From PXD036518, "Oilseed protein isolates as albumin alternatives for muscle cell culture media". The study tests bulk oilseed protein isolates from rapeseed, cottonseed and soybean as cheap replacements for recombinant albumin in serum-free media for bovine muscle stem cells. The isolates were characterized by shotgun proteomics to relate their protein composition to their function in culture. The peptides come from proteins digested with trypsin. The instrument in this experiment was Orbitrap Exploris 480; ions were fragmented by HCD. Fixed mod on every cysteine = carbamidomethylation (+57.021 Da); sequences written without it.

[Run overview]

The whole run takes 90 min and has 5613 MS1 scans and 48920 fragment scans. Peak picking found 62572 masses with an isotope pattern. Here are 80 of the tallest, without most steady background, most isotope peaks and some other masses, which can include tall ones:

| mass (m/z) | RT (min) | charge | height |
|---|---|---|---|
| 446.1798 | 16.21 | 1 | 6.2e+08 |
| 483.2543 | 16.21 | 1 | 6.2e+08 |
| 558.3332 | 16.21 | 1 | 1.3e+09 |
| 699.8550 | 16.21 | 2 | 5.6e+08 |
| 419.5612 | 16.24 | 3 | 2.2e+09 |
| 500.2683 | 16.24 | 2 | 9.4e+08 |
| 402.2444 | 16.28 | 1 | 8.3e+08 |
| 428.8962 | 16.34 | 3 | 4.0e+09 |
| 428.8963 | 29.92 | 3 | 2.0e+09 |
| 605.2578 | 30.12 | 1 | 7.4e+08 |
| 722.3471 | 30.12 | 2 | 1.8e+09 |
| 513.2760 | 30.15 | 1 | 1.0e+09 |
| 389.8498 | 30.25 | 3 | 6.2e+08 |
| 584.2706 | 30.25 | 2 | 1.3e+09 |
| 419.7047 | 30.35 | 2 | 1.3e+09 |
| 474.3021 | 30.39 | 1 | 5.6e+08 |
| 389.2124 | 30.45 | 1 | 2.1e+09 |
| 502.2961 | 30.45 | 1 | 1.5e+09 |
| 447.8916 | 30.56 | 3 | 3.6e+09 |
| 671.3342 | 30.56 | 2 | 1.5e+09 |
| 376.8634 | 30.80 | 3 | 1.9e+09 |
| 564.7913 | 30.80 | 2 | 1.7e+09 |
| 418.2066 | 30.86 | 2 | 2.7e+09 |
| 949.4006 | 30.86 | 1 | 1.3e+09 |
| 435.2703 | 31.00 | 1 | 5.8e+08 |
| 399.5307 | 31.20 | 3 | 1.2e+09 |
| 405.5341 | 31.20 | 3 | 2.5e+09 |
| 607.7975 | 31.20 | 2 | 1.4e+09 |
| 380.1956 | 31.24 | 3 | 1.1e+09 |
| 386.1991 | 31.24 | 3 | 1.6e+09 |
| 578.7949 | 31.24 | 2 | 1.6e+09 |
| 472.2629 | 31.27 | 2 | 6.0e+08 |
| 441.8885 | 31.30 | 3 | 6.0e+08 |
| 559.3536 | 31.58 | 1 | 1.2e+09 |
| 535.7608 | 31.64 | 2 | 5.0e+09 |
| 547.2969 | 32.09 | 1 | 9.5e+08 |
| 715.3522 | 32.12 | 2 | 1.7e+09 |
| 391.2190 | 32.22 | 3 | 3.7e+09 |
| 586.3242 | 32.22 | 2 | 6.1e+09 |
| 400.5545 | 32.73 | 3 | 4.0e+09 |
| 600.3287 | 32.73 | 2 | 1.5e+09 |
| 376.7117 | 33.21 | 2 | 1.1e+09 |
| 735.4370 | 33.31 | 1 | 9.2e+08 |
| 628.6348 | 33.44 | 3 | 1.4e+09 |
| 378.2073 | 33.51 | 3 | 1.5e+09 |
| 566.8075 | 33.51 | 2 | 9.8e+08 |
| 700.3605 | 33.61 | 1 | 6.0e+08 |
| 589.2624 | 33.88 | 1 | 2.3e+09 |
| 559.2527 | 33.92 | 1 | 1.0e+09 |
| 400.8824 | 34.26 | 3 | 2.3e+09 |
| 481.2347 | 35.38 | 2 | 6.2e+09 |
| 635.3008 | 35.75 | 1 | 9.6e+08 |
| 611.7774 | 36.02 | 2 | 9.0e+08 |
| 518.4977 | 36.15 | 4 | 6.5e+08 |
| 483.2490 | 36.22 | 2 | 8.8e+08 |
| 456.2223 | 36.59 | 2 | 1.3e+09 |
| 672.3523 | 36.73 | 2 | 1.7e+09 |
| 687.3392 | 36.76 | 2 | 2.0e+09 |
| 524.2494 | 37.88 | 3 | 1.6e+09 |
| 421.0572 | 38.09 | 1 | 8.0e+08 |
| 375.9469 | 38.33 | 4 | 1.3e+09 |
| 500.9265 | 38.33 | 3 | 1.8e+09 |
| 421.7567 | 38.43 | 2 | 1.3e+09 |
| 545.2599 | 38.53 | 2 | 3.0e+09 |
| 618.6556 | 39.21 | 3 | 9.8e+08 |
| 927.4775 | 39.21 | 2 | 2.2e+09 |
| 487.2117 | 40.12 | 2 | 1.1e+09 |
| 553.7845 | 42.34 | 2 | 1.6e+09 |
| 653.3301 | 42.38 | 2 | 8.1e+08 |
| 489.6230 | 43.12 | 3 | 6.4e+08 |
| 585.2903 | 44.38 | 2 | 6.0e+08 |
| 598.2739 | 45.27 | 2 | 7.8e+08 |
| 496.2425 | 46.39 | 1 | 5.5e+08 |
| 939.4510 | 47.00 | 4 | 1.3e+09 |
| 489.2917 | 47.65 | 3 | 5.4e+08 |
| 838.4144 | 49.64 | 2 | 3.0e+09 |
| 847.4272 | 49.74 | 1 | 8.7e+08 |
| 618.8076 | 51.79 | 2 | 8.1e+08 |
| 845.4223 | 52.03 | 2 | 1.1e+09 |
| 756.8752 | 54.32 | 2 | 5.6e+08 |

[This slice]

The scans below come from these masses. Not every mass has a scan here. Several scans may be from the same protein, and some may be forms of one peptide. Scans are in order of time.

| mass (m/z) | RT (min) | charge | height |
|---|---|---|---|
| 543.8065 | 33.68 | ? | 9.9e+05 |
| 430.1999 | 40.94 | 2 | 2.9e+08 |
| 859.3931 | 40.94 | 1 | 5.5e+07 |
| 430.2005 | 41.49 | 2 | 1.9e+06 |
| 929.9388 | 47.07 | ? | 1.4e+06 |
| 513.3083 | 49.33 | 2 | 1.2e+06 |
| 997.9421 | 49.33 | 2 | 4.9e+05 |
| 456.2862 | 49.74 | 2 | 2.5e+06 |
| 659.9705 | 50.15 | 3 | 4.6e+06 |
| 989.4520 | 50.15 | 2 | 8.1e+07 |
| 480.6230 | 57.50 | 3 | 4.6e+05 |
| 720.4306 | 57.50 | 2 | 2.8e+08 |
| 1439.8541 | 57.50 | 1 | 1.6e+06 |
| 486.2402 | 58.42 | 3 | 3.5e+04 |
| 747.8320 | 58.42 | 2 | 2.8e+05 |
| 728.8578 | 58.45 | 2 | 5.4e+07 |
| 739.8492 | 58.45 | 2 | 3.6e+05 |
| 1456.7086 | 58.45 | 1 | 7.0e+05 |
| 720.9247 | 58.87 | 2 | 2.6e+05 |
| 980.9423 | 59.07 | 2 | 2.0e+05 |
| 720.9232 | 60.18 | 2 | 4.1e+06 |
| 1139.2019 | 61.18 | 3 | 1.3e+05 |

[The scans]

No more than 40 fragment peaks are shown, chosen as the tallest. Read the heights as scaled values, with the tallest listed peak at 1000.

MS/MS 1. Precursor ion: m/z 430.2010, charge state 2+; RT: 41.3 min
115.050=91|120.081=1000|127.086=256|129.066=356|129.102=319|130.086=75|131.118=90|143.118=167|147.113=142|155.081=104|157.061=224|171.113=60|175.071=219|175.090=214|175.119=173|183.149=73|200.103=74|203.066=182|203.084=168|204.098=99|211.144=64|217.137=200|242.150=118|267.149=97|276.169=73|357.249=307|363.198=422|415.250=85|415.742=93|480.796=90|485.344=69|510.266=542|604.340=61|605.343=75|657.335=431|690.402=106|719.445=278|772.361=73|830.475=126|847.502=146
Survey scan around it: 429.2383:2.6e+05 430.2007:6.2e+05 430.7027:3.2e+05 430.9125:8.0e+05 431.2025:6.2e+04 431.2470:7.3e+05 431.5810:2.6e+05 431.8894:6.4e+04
Peptide matches:
1. SDFFSTR (very strong, 99%)
Matched peaks: 120.081 [immonium F]; 175.071 [a(2)]; 175.119 [y(1)]; 203.066 [b(2)]; 276.169 [y(2)]; 363.198 [y(3)]; 510.266 [y(4)]; 657.335 [y(5)]; 772.361 [y(6)]
Looks chimeric with: GAAMLQSFKPIK (3+, m/z 430.91): 129.066 [b(2)]; 147.113 [y(1)]; 200.103 [b(3)]; 357.249 [y(3)]; 485.344 [y(4)]; 719.445 [y(6)]; 847.502 [y(7)]

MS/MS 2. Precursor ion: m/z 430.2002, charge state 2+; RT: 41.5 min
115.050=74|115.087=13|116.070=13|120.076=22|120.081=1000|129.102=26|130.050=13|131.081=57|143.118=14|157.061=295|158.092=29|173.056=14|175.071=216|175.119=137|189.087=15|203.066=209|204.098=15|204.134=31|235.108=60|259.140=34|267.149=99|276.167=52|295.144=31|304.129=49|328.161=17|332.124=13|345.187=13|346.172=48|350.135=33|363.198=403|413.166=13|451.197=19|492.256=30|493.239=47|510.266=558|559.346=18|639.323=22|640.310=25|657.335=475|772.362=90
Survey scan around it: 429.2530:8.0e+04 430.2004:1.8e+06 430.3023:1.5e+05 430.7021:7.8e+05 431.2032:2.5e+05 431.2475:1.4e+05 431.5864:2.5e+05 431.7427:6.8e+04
The same precursor as scan 1 and at about the same time. Shared peaks include scan 1's b(2), y(1), y(2), y(3), y(4), y(5) and y(6).
Peptide matches:
1. SDFFSTR (very strong, 99%)
Matched peaks: 120.081 [immonium F]; 158.092 [y(1)-NH3]; 175.071 [a(2)]; 175.119 [y(1)]; 189.087 [int(ST)]; 203.066 [b(2)]; 235.108 [int(FS)]; 259.140 [y(2)-NH3]; 267.149 [int(FF-CO)]; 276.167 [y(2)]; 295.144 [int(FF)]; 332.124 [b(3)-H2O]; 345.187 [y(3)-H2O]; 346.172 [y(3)-NH3]; 350.135 [b(3)]; 363.198 [y(3)]; 492.256 [y(4)-H2O]; 493.239 [y(4)-NH3]; 510.266 [y(4)]; 639.323 [y(5)-H2O]; 640.310 [y(5)-NH3]; 657.335 [y(5)]; 772.362 [y(6)]

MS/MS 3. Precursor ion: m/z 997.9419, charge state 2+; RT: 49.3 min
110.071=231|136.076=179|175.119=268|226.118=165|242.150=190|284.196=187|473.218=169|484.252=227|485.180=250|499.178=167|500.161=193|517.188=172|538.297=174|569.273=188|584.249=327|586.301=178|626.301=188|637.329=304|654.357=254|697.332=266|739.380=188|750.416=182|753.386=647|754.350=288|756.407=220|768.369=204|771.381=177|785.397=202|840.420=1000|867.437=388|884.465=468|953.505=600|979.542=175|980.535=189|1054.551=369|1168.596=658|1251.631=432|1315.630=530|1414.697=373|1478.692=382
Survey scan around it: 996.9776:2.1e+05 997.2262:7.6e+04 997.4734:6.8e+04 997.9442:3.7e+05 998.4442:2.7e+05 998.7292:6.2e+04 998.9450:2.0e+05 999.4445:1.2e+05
Peptide matches:
1. TN[+0.9840]DNAYM[+15.9949]NTLSGGTSYLR (strong, 90%)
2. TNDN[+0.9840]AYM[+15.9949]NTLSGGTSYLR (very weak, 5%)
Matched peaks (first sequence): 136.076 [immonium Y]; 175.119 [y(1)]; 499.178 [b(5)-H2O]; 500.161 [b(5)-NH3]; 517.188 [b(5)]; 538.297 [y(4)]; 753.386 [y(7)]; 840.420 [y(8)]; 953.505 [y(9)]; 1054.551 [y(10)]; 1168.596 [y(11)]; 1251.631 [y(12)-CH4SO]; 1315.630 [y(12)]; 1414.697 [y(13)-CH4SO]; 1478.692 [y(13)]

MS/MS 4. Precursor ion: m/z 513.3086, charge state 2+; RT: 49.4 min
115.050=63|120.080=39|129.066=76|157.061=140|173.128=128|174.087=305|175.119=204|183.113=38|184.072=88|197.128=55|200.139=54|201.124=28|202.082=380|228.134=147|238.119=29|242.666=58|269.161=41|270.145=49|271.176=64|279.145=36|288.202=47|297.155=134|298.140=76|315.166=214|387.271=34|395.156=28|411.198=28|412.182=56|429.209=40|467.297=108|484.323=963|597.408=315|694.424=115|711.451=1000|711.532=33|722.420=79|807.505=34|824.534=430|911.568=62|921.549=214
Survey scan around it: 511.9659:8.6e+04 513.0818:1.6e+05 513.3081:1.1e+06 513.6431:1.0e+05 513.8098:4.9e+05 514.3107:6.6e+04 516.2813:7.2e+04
Peptide matches:
1. NSLNLPVLR (very strong, 99%)
Matched peaks: 173.128 [int(SL-CO)]; 174.087 [a(2)]; 175.119 [y(1)]; 183.113 [int(SL-H2O)]; 184.072 [b(2)-H2O]; 197.128 [int(PV)]; 200.139 [int(LN-CO)]; 201.124 [int(SL)]; 202.082 [b(2)]; 228.134 [int(LN)]; 242.666 [y(4)²⁺]; 271.176 [y(2)-NH3]; 288.202 [y(2)]; 297.155 [b(3)-H2O]; 298.140 [b(3)-NH3]; 315.166 [b(3)]; 387.271 [y(3)]; 411.198 [b(4)-H2O]; 412.182 [b(4)-NH3]; 429.209 [b(4)]; 467.297 [y(4)-NH3]; 484.323 [y(4)]; 597.408 [y(5)]; 694.424 [y(6)-NH3]; 711.451 [y(6)]; 807.505 [y(7)-NH3]; 824.534 [y(7)]; 911.568 [y(8)]

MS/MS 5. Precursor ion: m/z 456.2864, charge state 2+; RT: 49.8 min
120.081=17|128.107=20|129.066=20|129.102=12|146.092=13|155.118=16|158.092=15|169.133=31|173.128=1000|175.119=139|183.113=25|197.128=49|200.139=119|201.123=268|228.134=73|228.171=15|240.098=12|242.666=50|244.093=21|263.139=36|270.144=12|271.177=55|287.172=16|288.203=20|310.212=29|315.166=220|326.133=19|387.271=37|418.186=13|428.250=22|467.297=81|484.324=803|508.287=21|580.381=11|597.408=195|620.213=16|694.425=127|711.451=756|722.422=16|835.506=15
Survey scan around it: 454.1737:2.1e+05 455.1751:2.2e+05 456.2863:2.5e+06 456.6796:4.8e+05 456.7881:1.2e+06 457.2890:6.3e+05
Relative to scan 4, this peptide measures about 114.04 Da lighter. The peaks in common include that scan's y(1), y(2), y(3), y(4), y(4)²⁺, y(5) and y(6). Shifted by that mass: that scan's b(3) to 201.123 (b(2) here), b(4) to 315.166 (b(3) here).
Peptide matches:
1. SLNLPVLR (very strong, 99%)
Matched peaks: 158.092 [y(1)-NH3]; 169.133 [int(PV-CO)]; 173.128 [a(2)]; 175.119 [y(1)]; 183.113 [b(2)-H2O]; 197.128 [int(PV)]; 200.139 [int(LN-CO)]; 201.123 [b(2)]; 228.134 [int(LN)]; 242.666 [y(4)²⁺]; 271.177 [y(2)-NH3]; 287.172 [a(3)]; 288.203 [y(2)]; 310.212 [int(LPV)]; 315.166 [b(3)]; 387.271 [y(3)]; 428.250 [b(4)]; 467.297 [y(4)-NH3]; 484.324 [y(4)]; 580.381 [y(5)-NH3]; 597.408 [y(5)]; 694.425 [y(6)-NH3]; 711.451 [y(6)]

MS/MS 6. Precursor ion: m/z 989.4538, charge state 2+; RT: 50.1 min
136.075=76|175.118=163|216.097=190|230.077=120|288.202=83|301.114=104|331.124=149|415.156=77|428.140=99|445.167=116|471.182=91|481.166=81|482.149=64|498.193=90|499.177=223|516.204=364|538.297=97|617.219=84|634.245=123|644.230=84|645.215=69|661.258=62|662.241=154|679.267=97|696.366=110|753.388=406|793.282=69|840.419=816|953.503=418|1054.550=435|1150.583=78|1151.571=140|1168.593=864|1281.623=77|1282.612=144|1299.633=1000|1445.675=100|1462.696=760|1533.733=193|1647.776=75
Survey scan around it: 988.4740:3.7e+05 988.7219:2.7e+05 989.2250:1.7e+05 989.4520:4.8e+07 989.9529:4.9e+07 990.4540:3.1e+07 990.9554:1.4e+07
Relative to scan 3, this peptide measures about 16.98 Da lighter. Recurring here: that scan's y(1), y(4), y(7), y(8), y(9), y(10) and y(11).
Peptide matches:
1. TNDNAYMNTLSGGTSYLR (very strong, 99%)
Matched peaks: 136.075 [immonium Y]; 175.118 [y(1)]; 216.097 [b(2)]; 230.077 [int(ND)]; 288.202 [y(2)]; 301.114 [int(DNA)]; 331.124 [b(3)]; 415.156 [int(NDNA)]; 428.140 [b(4)-NH3]; 445.167 [b(4)]; 498.193 [b(5)-H2O]; 499.177 [b(5)-NH3]; 516.204 [b(5)]; 538.297 [y(4)]; 661.258 [b(6)-H2O]; 662.241 [b(6)-NH3]; 679.267 [b(6)]; 696.366 [y(6)]; 753.388 [y(7)]; 793.282 [b(7)-NH3]; 840.419 [y(8)]; 953.503 [y(9)]; 1054.550 [y(10)]; 1150.583 [y(11)-H2O]; 1151.571 [y(11)-NH3]; 1168.593 [y(11)]; 1281.623 [y(12)-H2O]; 1282.612 [y(12)-NH3]; 1299.633 [y(12)]; 1445.675 [y(13)-NH3]; 1462.696 [y(13)]; 1533.733 [y(14)]; 1647.776 [y(15)]

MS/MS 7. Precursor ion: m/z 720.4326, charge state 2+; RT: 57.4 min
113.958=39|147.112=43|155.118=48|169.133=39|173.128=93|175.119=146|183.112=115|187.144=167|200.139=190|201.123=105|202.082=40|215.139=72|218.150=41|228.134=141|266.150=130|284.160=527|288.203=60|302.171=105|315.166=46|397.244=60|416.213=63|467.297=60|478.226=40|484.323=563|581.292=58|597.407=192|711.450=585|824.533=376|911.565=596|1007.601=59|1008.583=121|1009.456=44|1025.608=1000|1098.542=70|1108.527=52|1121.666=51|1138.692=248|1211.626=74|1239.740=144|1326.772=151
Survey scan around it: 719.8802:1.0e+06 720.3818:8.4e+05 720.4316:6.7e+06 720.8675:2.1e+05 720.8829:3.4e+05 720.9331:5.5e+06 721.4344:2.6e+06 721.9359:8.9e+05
Against scan 4, this peptide measures about 414.25 Da heavier. Shared peaks include scan 4's y(1), y(2), y(4), y(5), y(6), y(7) and y(8).
Peptide matches:
1. ISTLNSLNLPVLR (very strong, 99%)
Matched peaks: 173.128 [a(2)]; 175.119 [y(1)]; 183.112 [b(2)-H2O]; 187.144 [int(TL-CO)]; 200.139 [int(LN-CO)]; 201.123 [b(2)]; 202.082 [int(NS)]; 215.139 [int(TL)]; 228.134 [int(LN)]; 284.160 [b(3)-H2O]; 288.203 [y(2)]; 302.171 [b(3)]; 315.166 [int(LNS)]; 397.244 [b(4)-H2O]; 416.213 [int(STLN)]; 467.297 [y(4)-NH3]; 484.323 [y(4)]; 597.407 [y(5)]; 711.450 [y(6)]; 824.533 [y(7)]; 911.565 [y(8)]; 1007.601 [y(9)-H2O]; 1008.583 [y(9)-NH3]; 1025.608 [y(9)]; 1121.666 [y(10)-NH3]; 1138.692 [y(10)]; 1239.740 [y(11)]; 1326.772 [y(12)]

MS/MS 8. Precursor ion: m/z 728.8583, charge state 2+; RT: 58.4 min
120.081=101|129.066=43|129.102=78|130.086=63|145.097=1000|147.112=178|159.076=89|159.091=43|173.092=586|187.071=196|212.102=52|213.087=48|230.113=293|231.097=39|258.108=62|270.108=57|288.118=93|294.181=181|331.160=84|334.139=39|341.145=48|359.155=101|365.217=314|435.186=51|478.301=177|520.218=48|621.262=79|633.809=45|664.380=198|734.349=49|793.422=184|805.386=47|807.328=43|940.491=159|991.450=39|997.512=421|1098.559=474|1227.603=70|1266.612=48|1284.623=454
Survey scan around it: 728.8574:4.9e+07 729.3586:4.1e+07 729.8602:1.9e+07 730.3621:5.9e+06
Peptide matches:
1. TAGETGFEWIAFK (very strong, 99%)
Matched peaks: 120.081 [immonium F]; 129.066 [int(AG)]; 129.102 [y(1)-H2O]; 130.086 [y(1)-NH3]; 145.097 [a(2)]; 147.112 [y(1)]; 159.076 [int(TG)]; 159.091 [immonium W]; 173.092 [b(2)]; 187.071 [int(GE)]; 212.102 [b(3)-H2O]; 213.087 [int(ET-H2O)]; 230.113 [b(3)]; 231.097 [int(ET)]; 258.108 [int(AGE)]; 270.108 [int(GET-H2O)]; 288.118 [int(GET)]; 294.181 [y(2)]; 331.160 [a(4)]; 334.139 [int(GFE)]; 341.145 [b(4)-H2O]; 359.155 [b(4)]; 365.217 [y(3)]; 435.186 [int(ETGF)]; 478.301 [y(4)]; 520.218 [int(GFEW)]; 633.809 [y(11)-H2O²⁺]; 664.380 [y(5)]; 793.422 [y(6)]; 940.491 [y(7)]; 997.512 [y(8)]; 1098.559 [y(9)]; 1227.603 [y(10)]; 1266.612 [y(11)-H2O]; 1284.623 [y(11)]

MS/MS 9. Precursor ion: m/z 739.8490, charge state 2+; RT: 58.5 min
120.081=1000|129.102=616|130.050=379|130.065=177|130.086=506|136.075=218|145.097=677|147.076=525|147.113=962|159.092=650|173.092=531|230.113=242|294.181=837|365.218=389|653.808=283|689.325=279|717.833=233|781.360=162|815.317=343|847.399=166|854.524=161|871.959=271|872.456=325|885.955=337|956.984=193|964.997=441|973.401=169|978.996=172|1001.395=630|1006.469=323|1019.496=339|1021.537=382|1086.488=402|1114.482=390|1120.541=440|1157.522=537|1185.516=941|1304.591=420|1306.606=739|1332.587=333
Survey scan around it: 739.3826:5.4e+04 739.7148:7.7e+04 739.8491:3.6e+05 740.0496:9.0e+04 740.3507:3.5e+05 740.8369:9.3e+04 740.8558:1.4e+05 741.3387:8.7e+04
Against scan 8, the neutral mass is about 21.98 Da heavier. Recurring here: scan 8's b(2), b(3), y(1), y(2) and y(3). Moved by the same mass: scan 8's y(8) to 1019.496, y(9) to 1120.541, y(11) to 1306.606.
Peptide matches:
1. TAGETGFEWIAFK with a sodium ion in place of a proton (+21.982 Da); the site is not settled (strong, 90%)
Matched peaks: 120.081 [immonium F]; 129.102 [y(1)-H2O]; 130.086 [y(1)-NH3]; 145.097 [a(2)]; 147.113 [y(1)]; 159.092 [immonium W]; 173.092 [b(2)]; 230.113 [b(3)]; 294.181 [y(2)]; 365.218 [y(3)]; 653.808 [y(11)²⁺]; 689.325 [y(12)²⁺]; 815.317 [b(8)]; 973.401 [a(9)]; 1001.395 [b(9)]; 1019.496 [y(8)]; 1086.488 [a(10)]; 1114.482 [b(10)]; 1120.541 [y(9)]; 1157.522 [a(11)]; 1185.516 [b(11)]; 1304.591 [a(12)]; 1306.606 [y(11)]; 1332.587 [b(12)]

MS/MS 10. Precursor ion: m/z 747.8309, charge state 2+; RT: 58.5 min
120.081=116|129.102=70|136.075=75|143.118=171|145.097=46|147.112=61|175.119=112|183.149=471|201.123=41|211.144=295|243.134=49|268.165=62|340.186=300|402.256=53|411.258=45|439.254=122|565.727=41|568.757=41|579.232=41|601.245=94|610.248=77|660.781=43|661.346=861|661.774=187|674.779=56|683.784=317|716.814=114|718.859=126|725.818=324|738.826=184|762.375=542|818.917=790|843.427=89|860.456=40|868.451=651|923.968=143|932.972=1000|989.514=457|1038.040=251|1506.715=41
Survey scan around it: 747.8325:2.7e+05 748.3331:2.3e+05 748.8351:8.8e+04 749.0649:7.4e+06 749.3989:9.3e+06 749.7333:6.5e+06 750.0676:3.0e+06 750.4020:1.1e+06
Peptide matches:
1. TAGETGFEWIAFK plus a calcium ion in place of two protons (+37.947 Da), site not determined (very weak, 35%)
2. something unlisted (moderate, 65%)
Matched peaks: 120.081 [immonium F]; 129.102 [y(1)-H2O]; 145.097 [a(2)]; 147.112 [y(1)]; 568.757 [y(9)²⁺]; 738.826 [p-H2O²⁺]

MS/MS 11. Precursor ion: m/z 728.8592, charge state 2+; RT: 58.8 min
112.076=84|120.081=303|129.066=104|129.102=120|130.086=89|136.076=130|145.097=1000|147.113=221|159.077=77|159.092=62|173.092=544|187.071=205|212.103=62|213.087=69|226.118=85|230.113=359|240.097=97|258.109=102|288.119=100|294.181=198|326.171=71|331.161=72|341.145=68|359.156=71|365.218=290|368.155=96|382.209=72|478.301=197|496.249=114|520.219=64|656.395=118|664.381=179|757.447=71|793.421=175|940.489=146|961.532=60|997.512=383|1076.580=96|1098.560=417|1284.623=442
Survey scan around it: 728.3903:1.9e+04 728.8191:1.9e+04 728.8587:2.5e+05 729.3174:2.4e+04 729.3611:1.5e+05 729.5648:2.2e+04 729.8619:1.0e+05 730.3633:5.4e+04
The same precursor as scan 8 and at about the same time. Shared peaks include that scan's y(3), y(4), y(5), y(6), y(7), y(8), y(9) and y(11).
Peptide matches:
1. TAGETGFEWIAFK (very strong, 99%)
Matched peaks: 120.081 [immonium F]; 129.066 [int(AG)]; 129.102 [y(1)-H2O]; 130.086 [y(1)-NH3]; 145.097 [a(2)]; 147.113 [y(1)]; 159.077 [int(TG)]; 159.092 [immonium W]; 173.092 [b(2)]; 187.071 [int(GE)]; 212.103 [b(3)-H2O]; 230.113 [b(3)]; 240.097 [int(AGE-H2O)]; 258.109 [int(AGE)]; 288.119 [int(GET)]; 294.181 [y(2)]; 331.161 [a(4)]; 341.145 [b(4)-H2O]; 359.156 [b(4)]; 365.218 [y(3)]; 478.301 [y(4)]; 520.219 [int(GFEW)]; 664.381 [y(5)]; 793.421 [y(6)]; 940.489 [y(7)]; 997.512 [y(8)]; 1098.560 [y(9)]; 1284.623 [y(11)]

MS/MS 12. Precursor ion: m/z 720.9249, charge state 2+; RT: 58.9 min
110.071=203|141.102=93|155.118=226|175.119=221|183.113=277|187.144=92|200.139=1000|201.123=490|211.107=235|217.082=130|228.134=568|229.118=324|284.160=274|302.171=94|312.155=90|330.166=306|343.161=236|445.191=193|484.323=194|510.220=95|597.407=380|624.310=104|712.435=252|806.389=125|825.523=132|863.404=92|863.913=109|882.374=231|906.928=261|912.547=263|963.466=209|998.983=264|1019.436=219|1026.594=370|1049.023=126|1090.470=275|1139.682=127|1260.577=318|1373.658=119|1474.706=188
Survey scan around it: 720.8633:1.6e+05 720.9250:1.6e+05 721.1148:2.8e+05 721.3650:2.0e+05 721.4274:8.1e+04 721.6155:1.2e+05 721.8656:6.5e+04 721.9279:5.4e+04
Compared with scan 7, the neutral mass is about 0.98 Da heavier. Recurring here: that scan's b(2), b(3), y(1), y(4) and y(5). Moved by the same mass: scan 7's y(6) to 712.435, y(7) to 825.523, y(8) to 912.547, y(9) to 1026.594, y(10) to 1139.682.
Peptide matches:
1. ISTLNSLN[+0.9840]LPVLR (very strong, 99%)
Matched peaks: 175.119 [y(1)]; 183.113 [b(2)-H2O]; 201.123 [b(2)]; 284.160 [b(3)-H2O]; 302.171 [b(3)]; 484.323 [y(4)]; 597.407 [y(5)]; 712.435 [y(6)]; 825.523 [y(7)]; 912.547 [y(8)]; 1026.594 [y(9)]; 1139.682 [y(10)]

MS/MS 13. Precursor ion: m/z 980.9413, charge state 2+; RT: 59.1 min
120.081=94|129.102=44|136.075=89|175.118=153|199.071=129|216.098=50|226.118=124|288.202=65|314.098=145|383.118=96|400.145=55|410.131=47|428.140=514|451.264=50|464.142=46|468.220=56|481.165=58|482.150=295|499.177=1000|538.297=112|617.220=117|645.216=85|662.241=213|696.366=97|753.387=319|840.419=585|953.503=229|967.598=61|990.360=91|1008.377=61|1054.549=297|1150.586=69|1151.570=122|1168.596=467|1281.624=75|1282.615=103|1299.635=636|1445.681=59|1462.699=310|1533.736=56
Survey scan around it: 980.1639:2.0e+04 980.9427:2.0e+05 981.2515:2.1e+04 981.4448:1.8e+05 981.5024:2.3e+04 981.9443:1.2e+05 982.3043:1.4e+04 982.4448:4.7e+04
Relative to scan 6, the neutral mass is about 17.03 Da lighter. Shared peaks include scan 6's y(7), y(8), y(9), y(10), y(11), y(12), y(13) and y(14). Moved by the same mass: scan 6's b(2) to 199.071, b(3) to 314.098, b(4) to 428.140, b(5) to 499.177, b(6) to 662.241.
Peptide matches:
1. TN[-17.0265]DNAYMNTLSGGTSYLR (weak, 55%)
2. TNDN[-17.0265]AYMNTLSGGTSYLR (very weak, 15%)
3. something unlisted (very weak, 30%)
Matched peaks (first sequence): 136.075 [immonium Y]; 175.118 [y(1)]; 199.071 [b(2)]; 216.098 [int(NT)]; 288.202 [y(2)]; 314.098 [b(3)]; 400.145 [a(4)]; 410.131 [b(4)-H2O]; 428.140 [b(4)]; 451.264 [y(3)]; 481.165 [b(5)-H2O]; 482.150 [b(5)-NH3]; 499.177 [b(5)]; 538.297 [y(4)]; 645.216 [b(6)-NH3]; 662.241 [b(6)]; 696.366 [y(6)]; 753.387 [y(7)]; 840.419 [y(8)]; 953.503 [y(9)]; 990.360 [b(9)-H2O]; 1008.377 [b(9)]; 1054.549 [y(10)]; 1150.586 [y(11)-H2O]; 1151.570 [y(11)-NH3]; 1168.596 [y(11)]; 1281.624 [y(12)-H2O]; 1282.615 [y(12)-NH3]; 1299.635 [y(12)]; 1445.681 [y(13)-NH3]; 1462.699 [y(13)]; 1533.736 [y(14)]

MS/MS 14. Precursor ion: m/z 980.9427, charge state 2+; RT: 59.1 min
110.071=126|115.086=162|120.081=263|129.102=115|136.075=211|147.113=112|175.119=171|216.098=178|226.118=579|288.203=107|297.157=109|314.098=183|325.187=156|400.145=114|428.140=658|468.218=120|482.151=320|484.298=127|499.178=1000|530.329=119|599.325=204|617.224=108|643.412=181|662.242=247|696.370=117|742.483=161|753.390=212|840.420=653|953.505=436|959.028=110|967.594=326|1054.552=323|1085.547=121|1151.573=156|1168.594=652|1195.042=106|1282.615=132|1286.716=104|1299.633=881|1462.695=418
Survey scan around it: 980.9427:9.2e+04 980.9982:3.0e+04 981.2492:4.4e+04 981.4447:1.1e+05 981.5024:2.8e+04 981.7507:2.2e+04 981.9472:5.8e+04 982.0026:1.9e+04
Compared with scan 6, this peptide measures about 17.02 Da lighter. The peaks in common include that scan's y(6), y(7), y(8), y(9), y(10), y(11), y(12) and y(13). Moved by the same mass: scan 6's b(4) to 428.140, b(5) to 499.178, b(6) to 662.242.
Peptide matches:
1. TNDN[-17.0265]AYMNTLSGGTSYLR (weak, 50%)
2. TN[-17.0265]DNAYMNTLSGGTSYLR (very weak, 15%)
3. something unlisted (very weak, 35%)
Matched peaks (first sequence): 136.075 [immonium Y]; 175.119 [y(1)]; 216.098 [b(2)]; 288.203 [y(2)]; 314.098 [b(3)-NH3]; 400.145 [a(4)]; 428.140 [b(4)]; 482.151 [b(5)-NH3]; 499.178 [b(5)]; 662.242 [b(6)]; 696.370 [y(6)]; 753.390 [y(7)]; 840.420 [y(8)]; 953.505 [y(9)]; 1054.552 [y(10)]; 1151.573 [y(11)-NH3]; 1168.594 [y(11)]; 1282.615 [y(12)-NH3]; 1299.633 [y(12)]; 1462.695 [y(13)]

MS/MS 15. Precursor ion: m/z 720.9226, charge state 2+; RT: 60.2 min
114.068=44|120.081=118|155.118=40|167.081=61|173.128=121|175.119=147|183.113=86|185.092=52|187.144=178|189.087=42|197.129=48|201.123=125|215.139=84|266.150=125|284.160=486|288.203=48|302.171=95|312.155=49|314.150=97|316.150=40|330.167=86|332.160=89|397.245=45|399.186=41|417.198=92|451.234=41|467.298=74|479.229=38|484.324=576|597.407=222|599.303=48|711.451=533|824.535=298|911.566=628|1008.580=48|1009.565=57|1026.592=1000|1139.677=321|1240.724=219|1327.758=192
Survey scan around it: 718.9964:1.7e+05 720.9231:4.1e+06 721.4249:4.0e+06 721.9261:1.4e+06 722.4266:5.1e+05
Same precursor as scan 12. A modification may sit on another residue here, which would move the fragments between the two sites. Recurring here: scan 12's b(2), b(3), y(1), y(4), y(5), y(9) and y(10).
Peptide matches:
1. ISTLN[+0.9840]SLNLPVLR (very strong, 99%)
Matched peaks: 173.128 [a(2)]; 175.119 [y(1)]; 183.113 [b(2)-H2O]; 187.144 [int(TL-CO)]; 189.087 [int(ST)]; 197.129 [int(PV)]; 201.123 [b(2)]; 215.139 [int(TL)]; 284.160 [b(3)-H2O]; 288.203 [y(2)]; 302.171 [b(3)]; 312.155 [int(TLN[+0.9840]-H2O)]; 316.150 [int(LN[+0.9840]S)]; 330.167 [int(TLN[+0.9840])]; 397.245 [b(4)-H2O]; 417.198 [int(STLN[+0.9840])]; 467.298 [y(4)-NH3]; 484.324 [y(4)]; 597.407 [y(5)]; 599.303 [b(6)-H2O]; 711.451 [y(6)]; 824.535 [y(7)]; 911.566 [y(8)]; 1008.580 [y(9)-H2O]; 1009.565 [y(9)-NH3]; 1026.592 [y(9)]; 1139.677 [y(10)]; 1240.724 [y(11)]; 1327.758 [y(12)]

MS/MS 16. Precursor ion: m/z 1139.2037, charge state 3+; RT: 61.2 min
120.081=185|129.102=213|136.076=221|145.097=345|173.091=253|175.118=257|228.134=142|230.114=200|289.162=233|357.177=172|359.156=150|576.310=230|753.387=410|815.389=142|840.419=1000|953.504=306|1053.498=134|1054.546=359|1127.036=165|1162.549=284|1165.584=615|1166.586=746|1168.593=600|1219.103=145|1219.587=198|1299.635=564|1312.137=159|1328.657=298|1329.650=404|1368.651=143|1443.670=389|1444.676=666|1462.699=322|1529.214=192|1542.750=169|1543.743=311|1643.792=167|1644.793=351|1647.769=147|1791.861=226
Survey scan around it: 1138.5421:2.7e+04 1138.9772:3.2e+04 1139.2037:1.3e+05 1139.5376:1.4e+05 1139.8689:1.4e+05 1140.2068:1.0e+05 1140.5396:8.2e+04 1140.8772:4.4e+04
Against scan 6, this peptide measures about 1437.70 Da heavier. The peaks in common include that scan's y(7), y(8), y(9), y(10), y(11), y(12), y(13) and y(15).
Peptide matches:
1. TAGETGFEWIAFKTNDNAYMNTLSGGTSYLR (very strong, 99%)
Matched peaks: 120.081 [immonium F]; 136.076 [immonium Y]; 145.097 [a(2)]; 173.091 [b(2)]; 175.118 [y(1)]; 230.114 [b(3)]; 359.156 [b(4)]; 753.387 [y(7)]; 815.389 [y(15)-H2O²⁺]; 840.419 [y(8)]; 953.504 [y(9)]; 1053.498 [y(19)²⁺]; 1054.546 [y(10)]; 1127.036 [y(20)²⁺]; 1162.549 [y(21)²⁺]; 1168.593 [y(11)]; 1219.103 [y(22)²⁺]; 1299.635 [y(12)]; 1312.137 [y(23)²⁺]; 1444.676 [y(13)-H2O]; 1462.699 [y(13)]; 1529.214 [y(27)²⁺]; 1647.769 [y(15)]

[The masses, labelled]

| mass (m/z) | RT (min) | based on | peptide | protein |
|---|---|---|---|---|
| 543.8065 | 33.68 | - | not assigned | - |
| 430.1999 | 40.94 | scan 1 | SDFFSTR | 11S globulin (A0A078FAN5) |
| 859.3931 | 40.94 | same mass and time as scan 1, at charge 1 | SDFFSTR | 11S globulin (A0A078FAN5) |
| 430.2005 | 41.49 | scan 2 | SDFFSTR | 11S globulin (A0A078FAN5) |
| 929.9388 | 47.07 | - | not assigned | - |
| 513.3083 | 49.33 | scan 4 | NSLNLPVLR | 11S globulin (A0A078FAN5) |
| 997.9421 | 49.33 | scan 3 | TN[+0.9840]DNAYM[+15.9949]NTLSGGTSYLR (site uncertain) | 11S globulin (A0A078FAN5) |
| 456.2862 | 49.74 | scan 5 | SLNLPVLR | 11S globulin (A0A078FAN5) |
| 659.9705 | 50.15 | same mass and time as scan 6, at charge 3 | TNDNAYMNTLSGGTSYLR | 11S globulin (A0A078FAN5) |
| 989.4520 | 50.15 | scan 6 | TNDNAYMNTLSGGTSYLR | 11S globulin (A0A078FAN5) |
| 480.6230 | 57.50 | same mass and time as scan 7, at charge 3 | ISTLNSLNLPVLR | 11S globulin (A0A078FAN5) |
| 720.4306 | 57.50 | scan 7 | ISTLNSLNLPVLR | 11S globulin (A0A078FAN5) |
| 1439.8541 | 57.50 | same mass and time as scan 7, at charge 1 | ISTLNSLNLPVLR | 11S globulin (A0A078FAN5) |
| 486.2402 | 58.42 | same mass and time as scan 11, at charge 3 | TAGETGFEWIAFK | 11S globulin (A0A078FAN5) |
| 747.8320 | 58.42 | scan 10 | TAGETGFEWIAFK and a calcium ion in place of two protons (+37.947 Da), position not fixed by the fragments (only a guess) | 11S globulin (A0A078FAN5), if the peptide is right |
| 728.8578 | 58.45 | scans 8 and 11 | TAGETGFEWIAFK | 11S globulin (A0A078FAN5) |
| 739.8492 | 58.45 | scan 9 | TAGETGFEWIAFK with a sodium ion in place of a proton (+21.982 Da); the site is not settled | 11S globulin (A0A078FAN5) |
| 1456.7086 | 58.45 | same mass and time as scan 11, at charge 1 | TAGETGFEWIAFK | 11S globulin (A0A078FAN5) |
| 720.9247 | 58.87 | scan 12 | ISTLNSLN[+0.9840]LPVLR | 11S globulin (A0A078FAN5) |
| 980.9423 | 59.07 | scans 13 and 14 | TN[-17.0265]DNAYMNTLSGGTSYLR (uncertain) | 11S globulin (A0A078FAN5), if the peptide is right |
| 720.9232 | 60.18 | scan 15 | ISTLN[+0.9840]SLNLPVLR | 11S globulin (A0A078FAN5) |
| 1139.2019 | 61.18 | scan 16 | TAGETGFEWIAFKTNDNAYMNTLSGGTSYLR | 11S globulin (A0A078FAN5) |

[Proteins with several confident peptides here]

- Scans 1, 2, 3, 4, 5, 6, 7, 8, 9, 11, 12, 15 and 16: 7 peptides of 11S globulin (BnaC08g43570D, A0A078FAN5). These scans cover residues 288-294, 298-310 and 380-410 of its 446 residues. Scans 10, 13 and 14 may belong here too.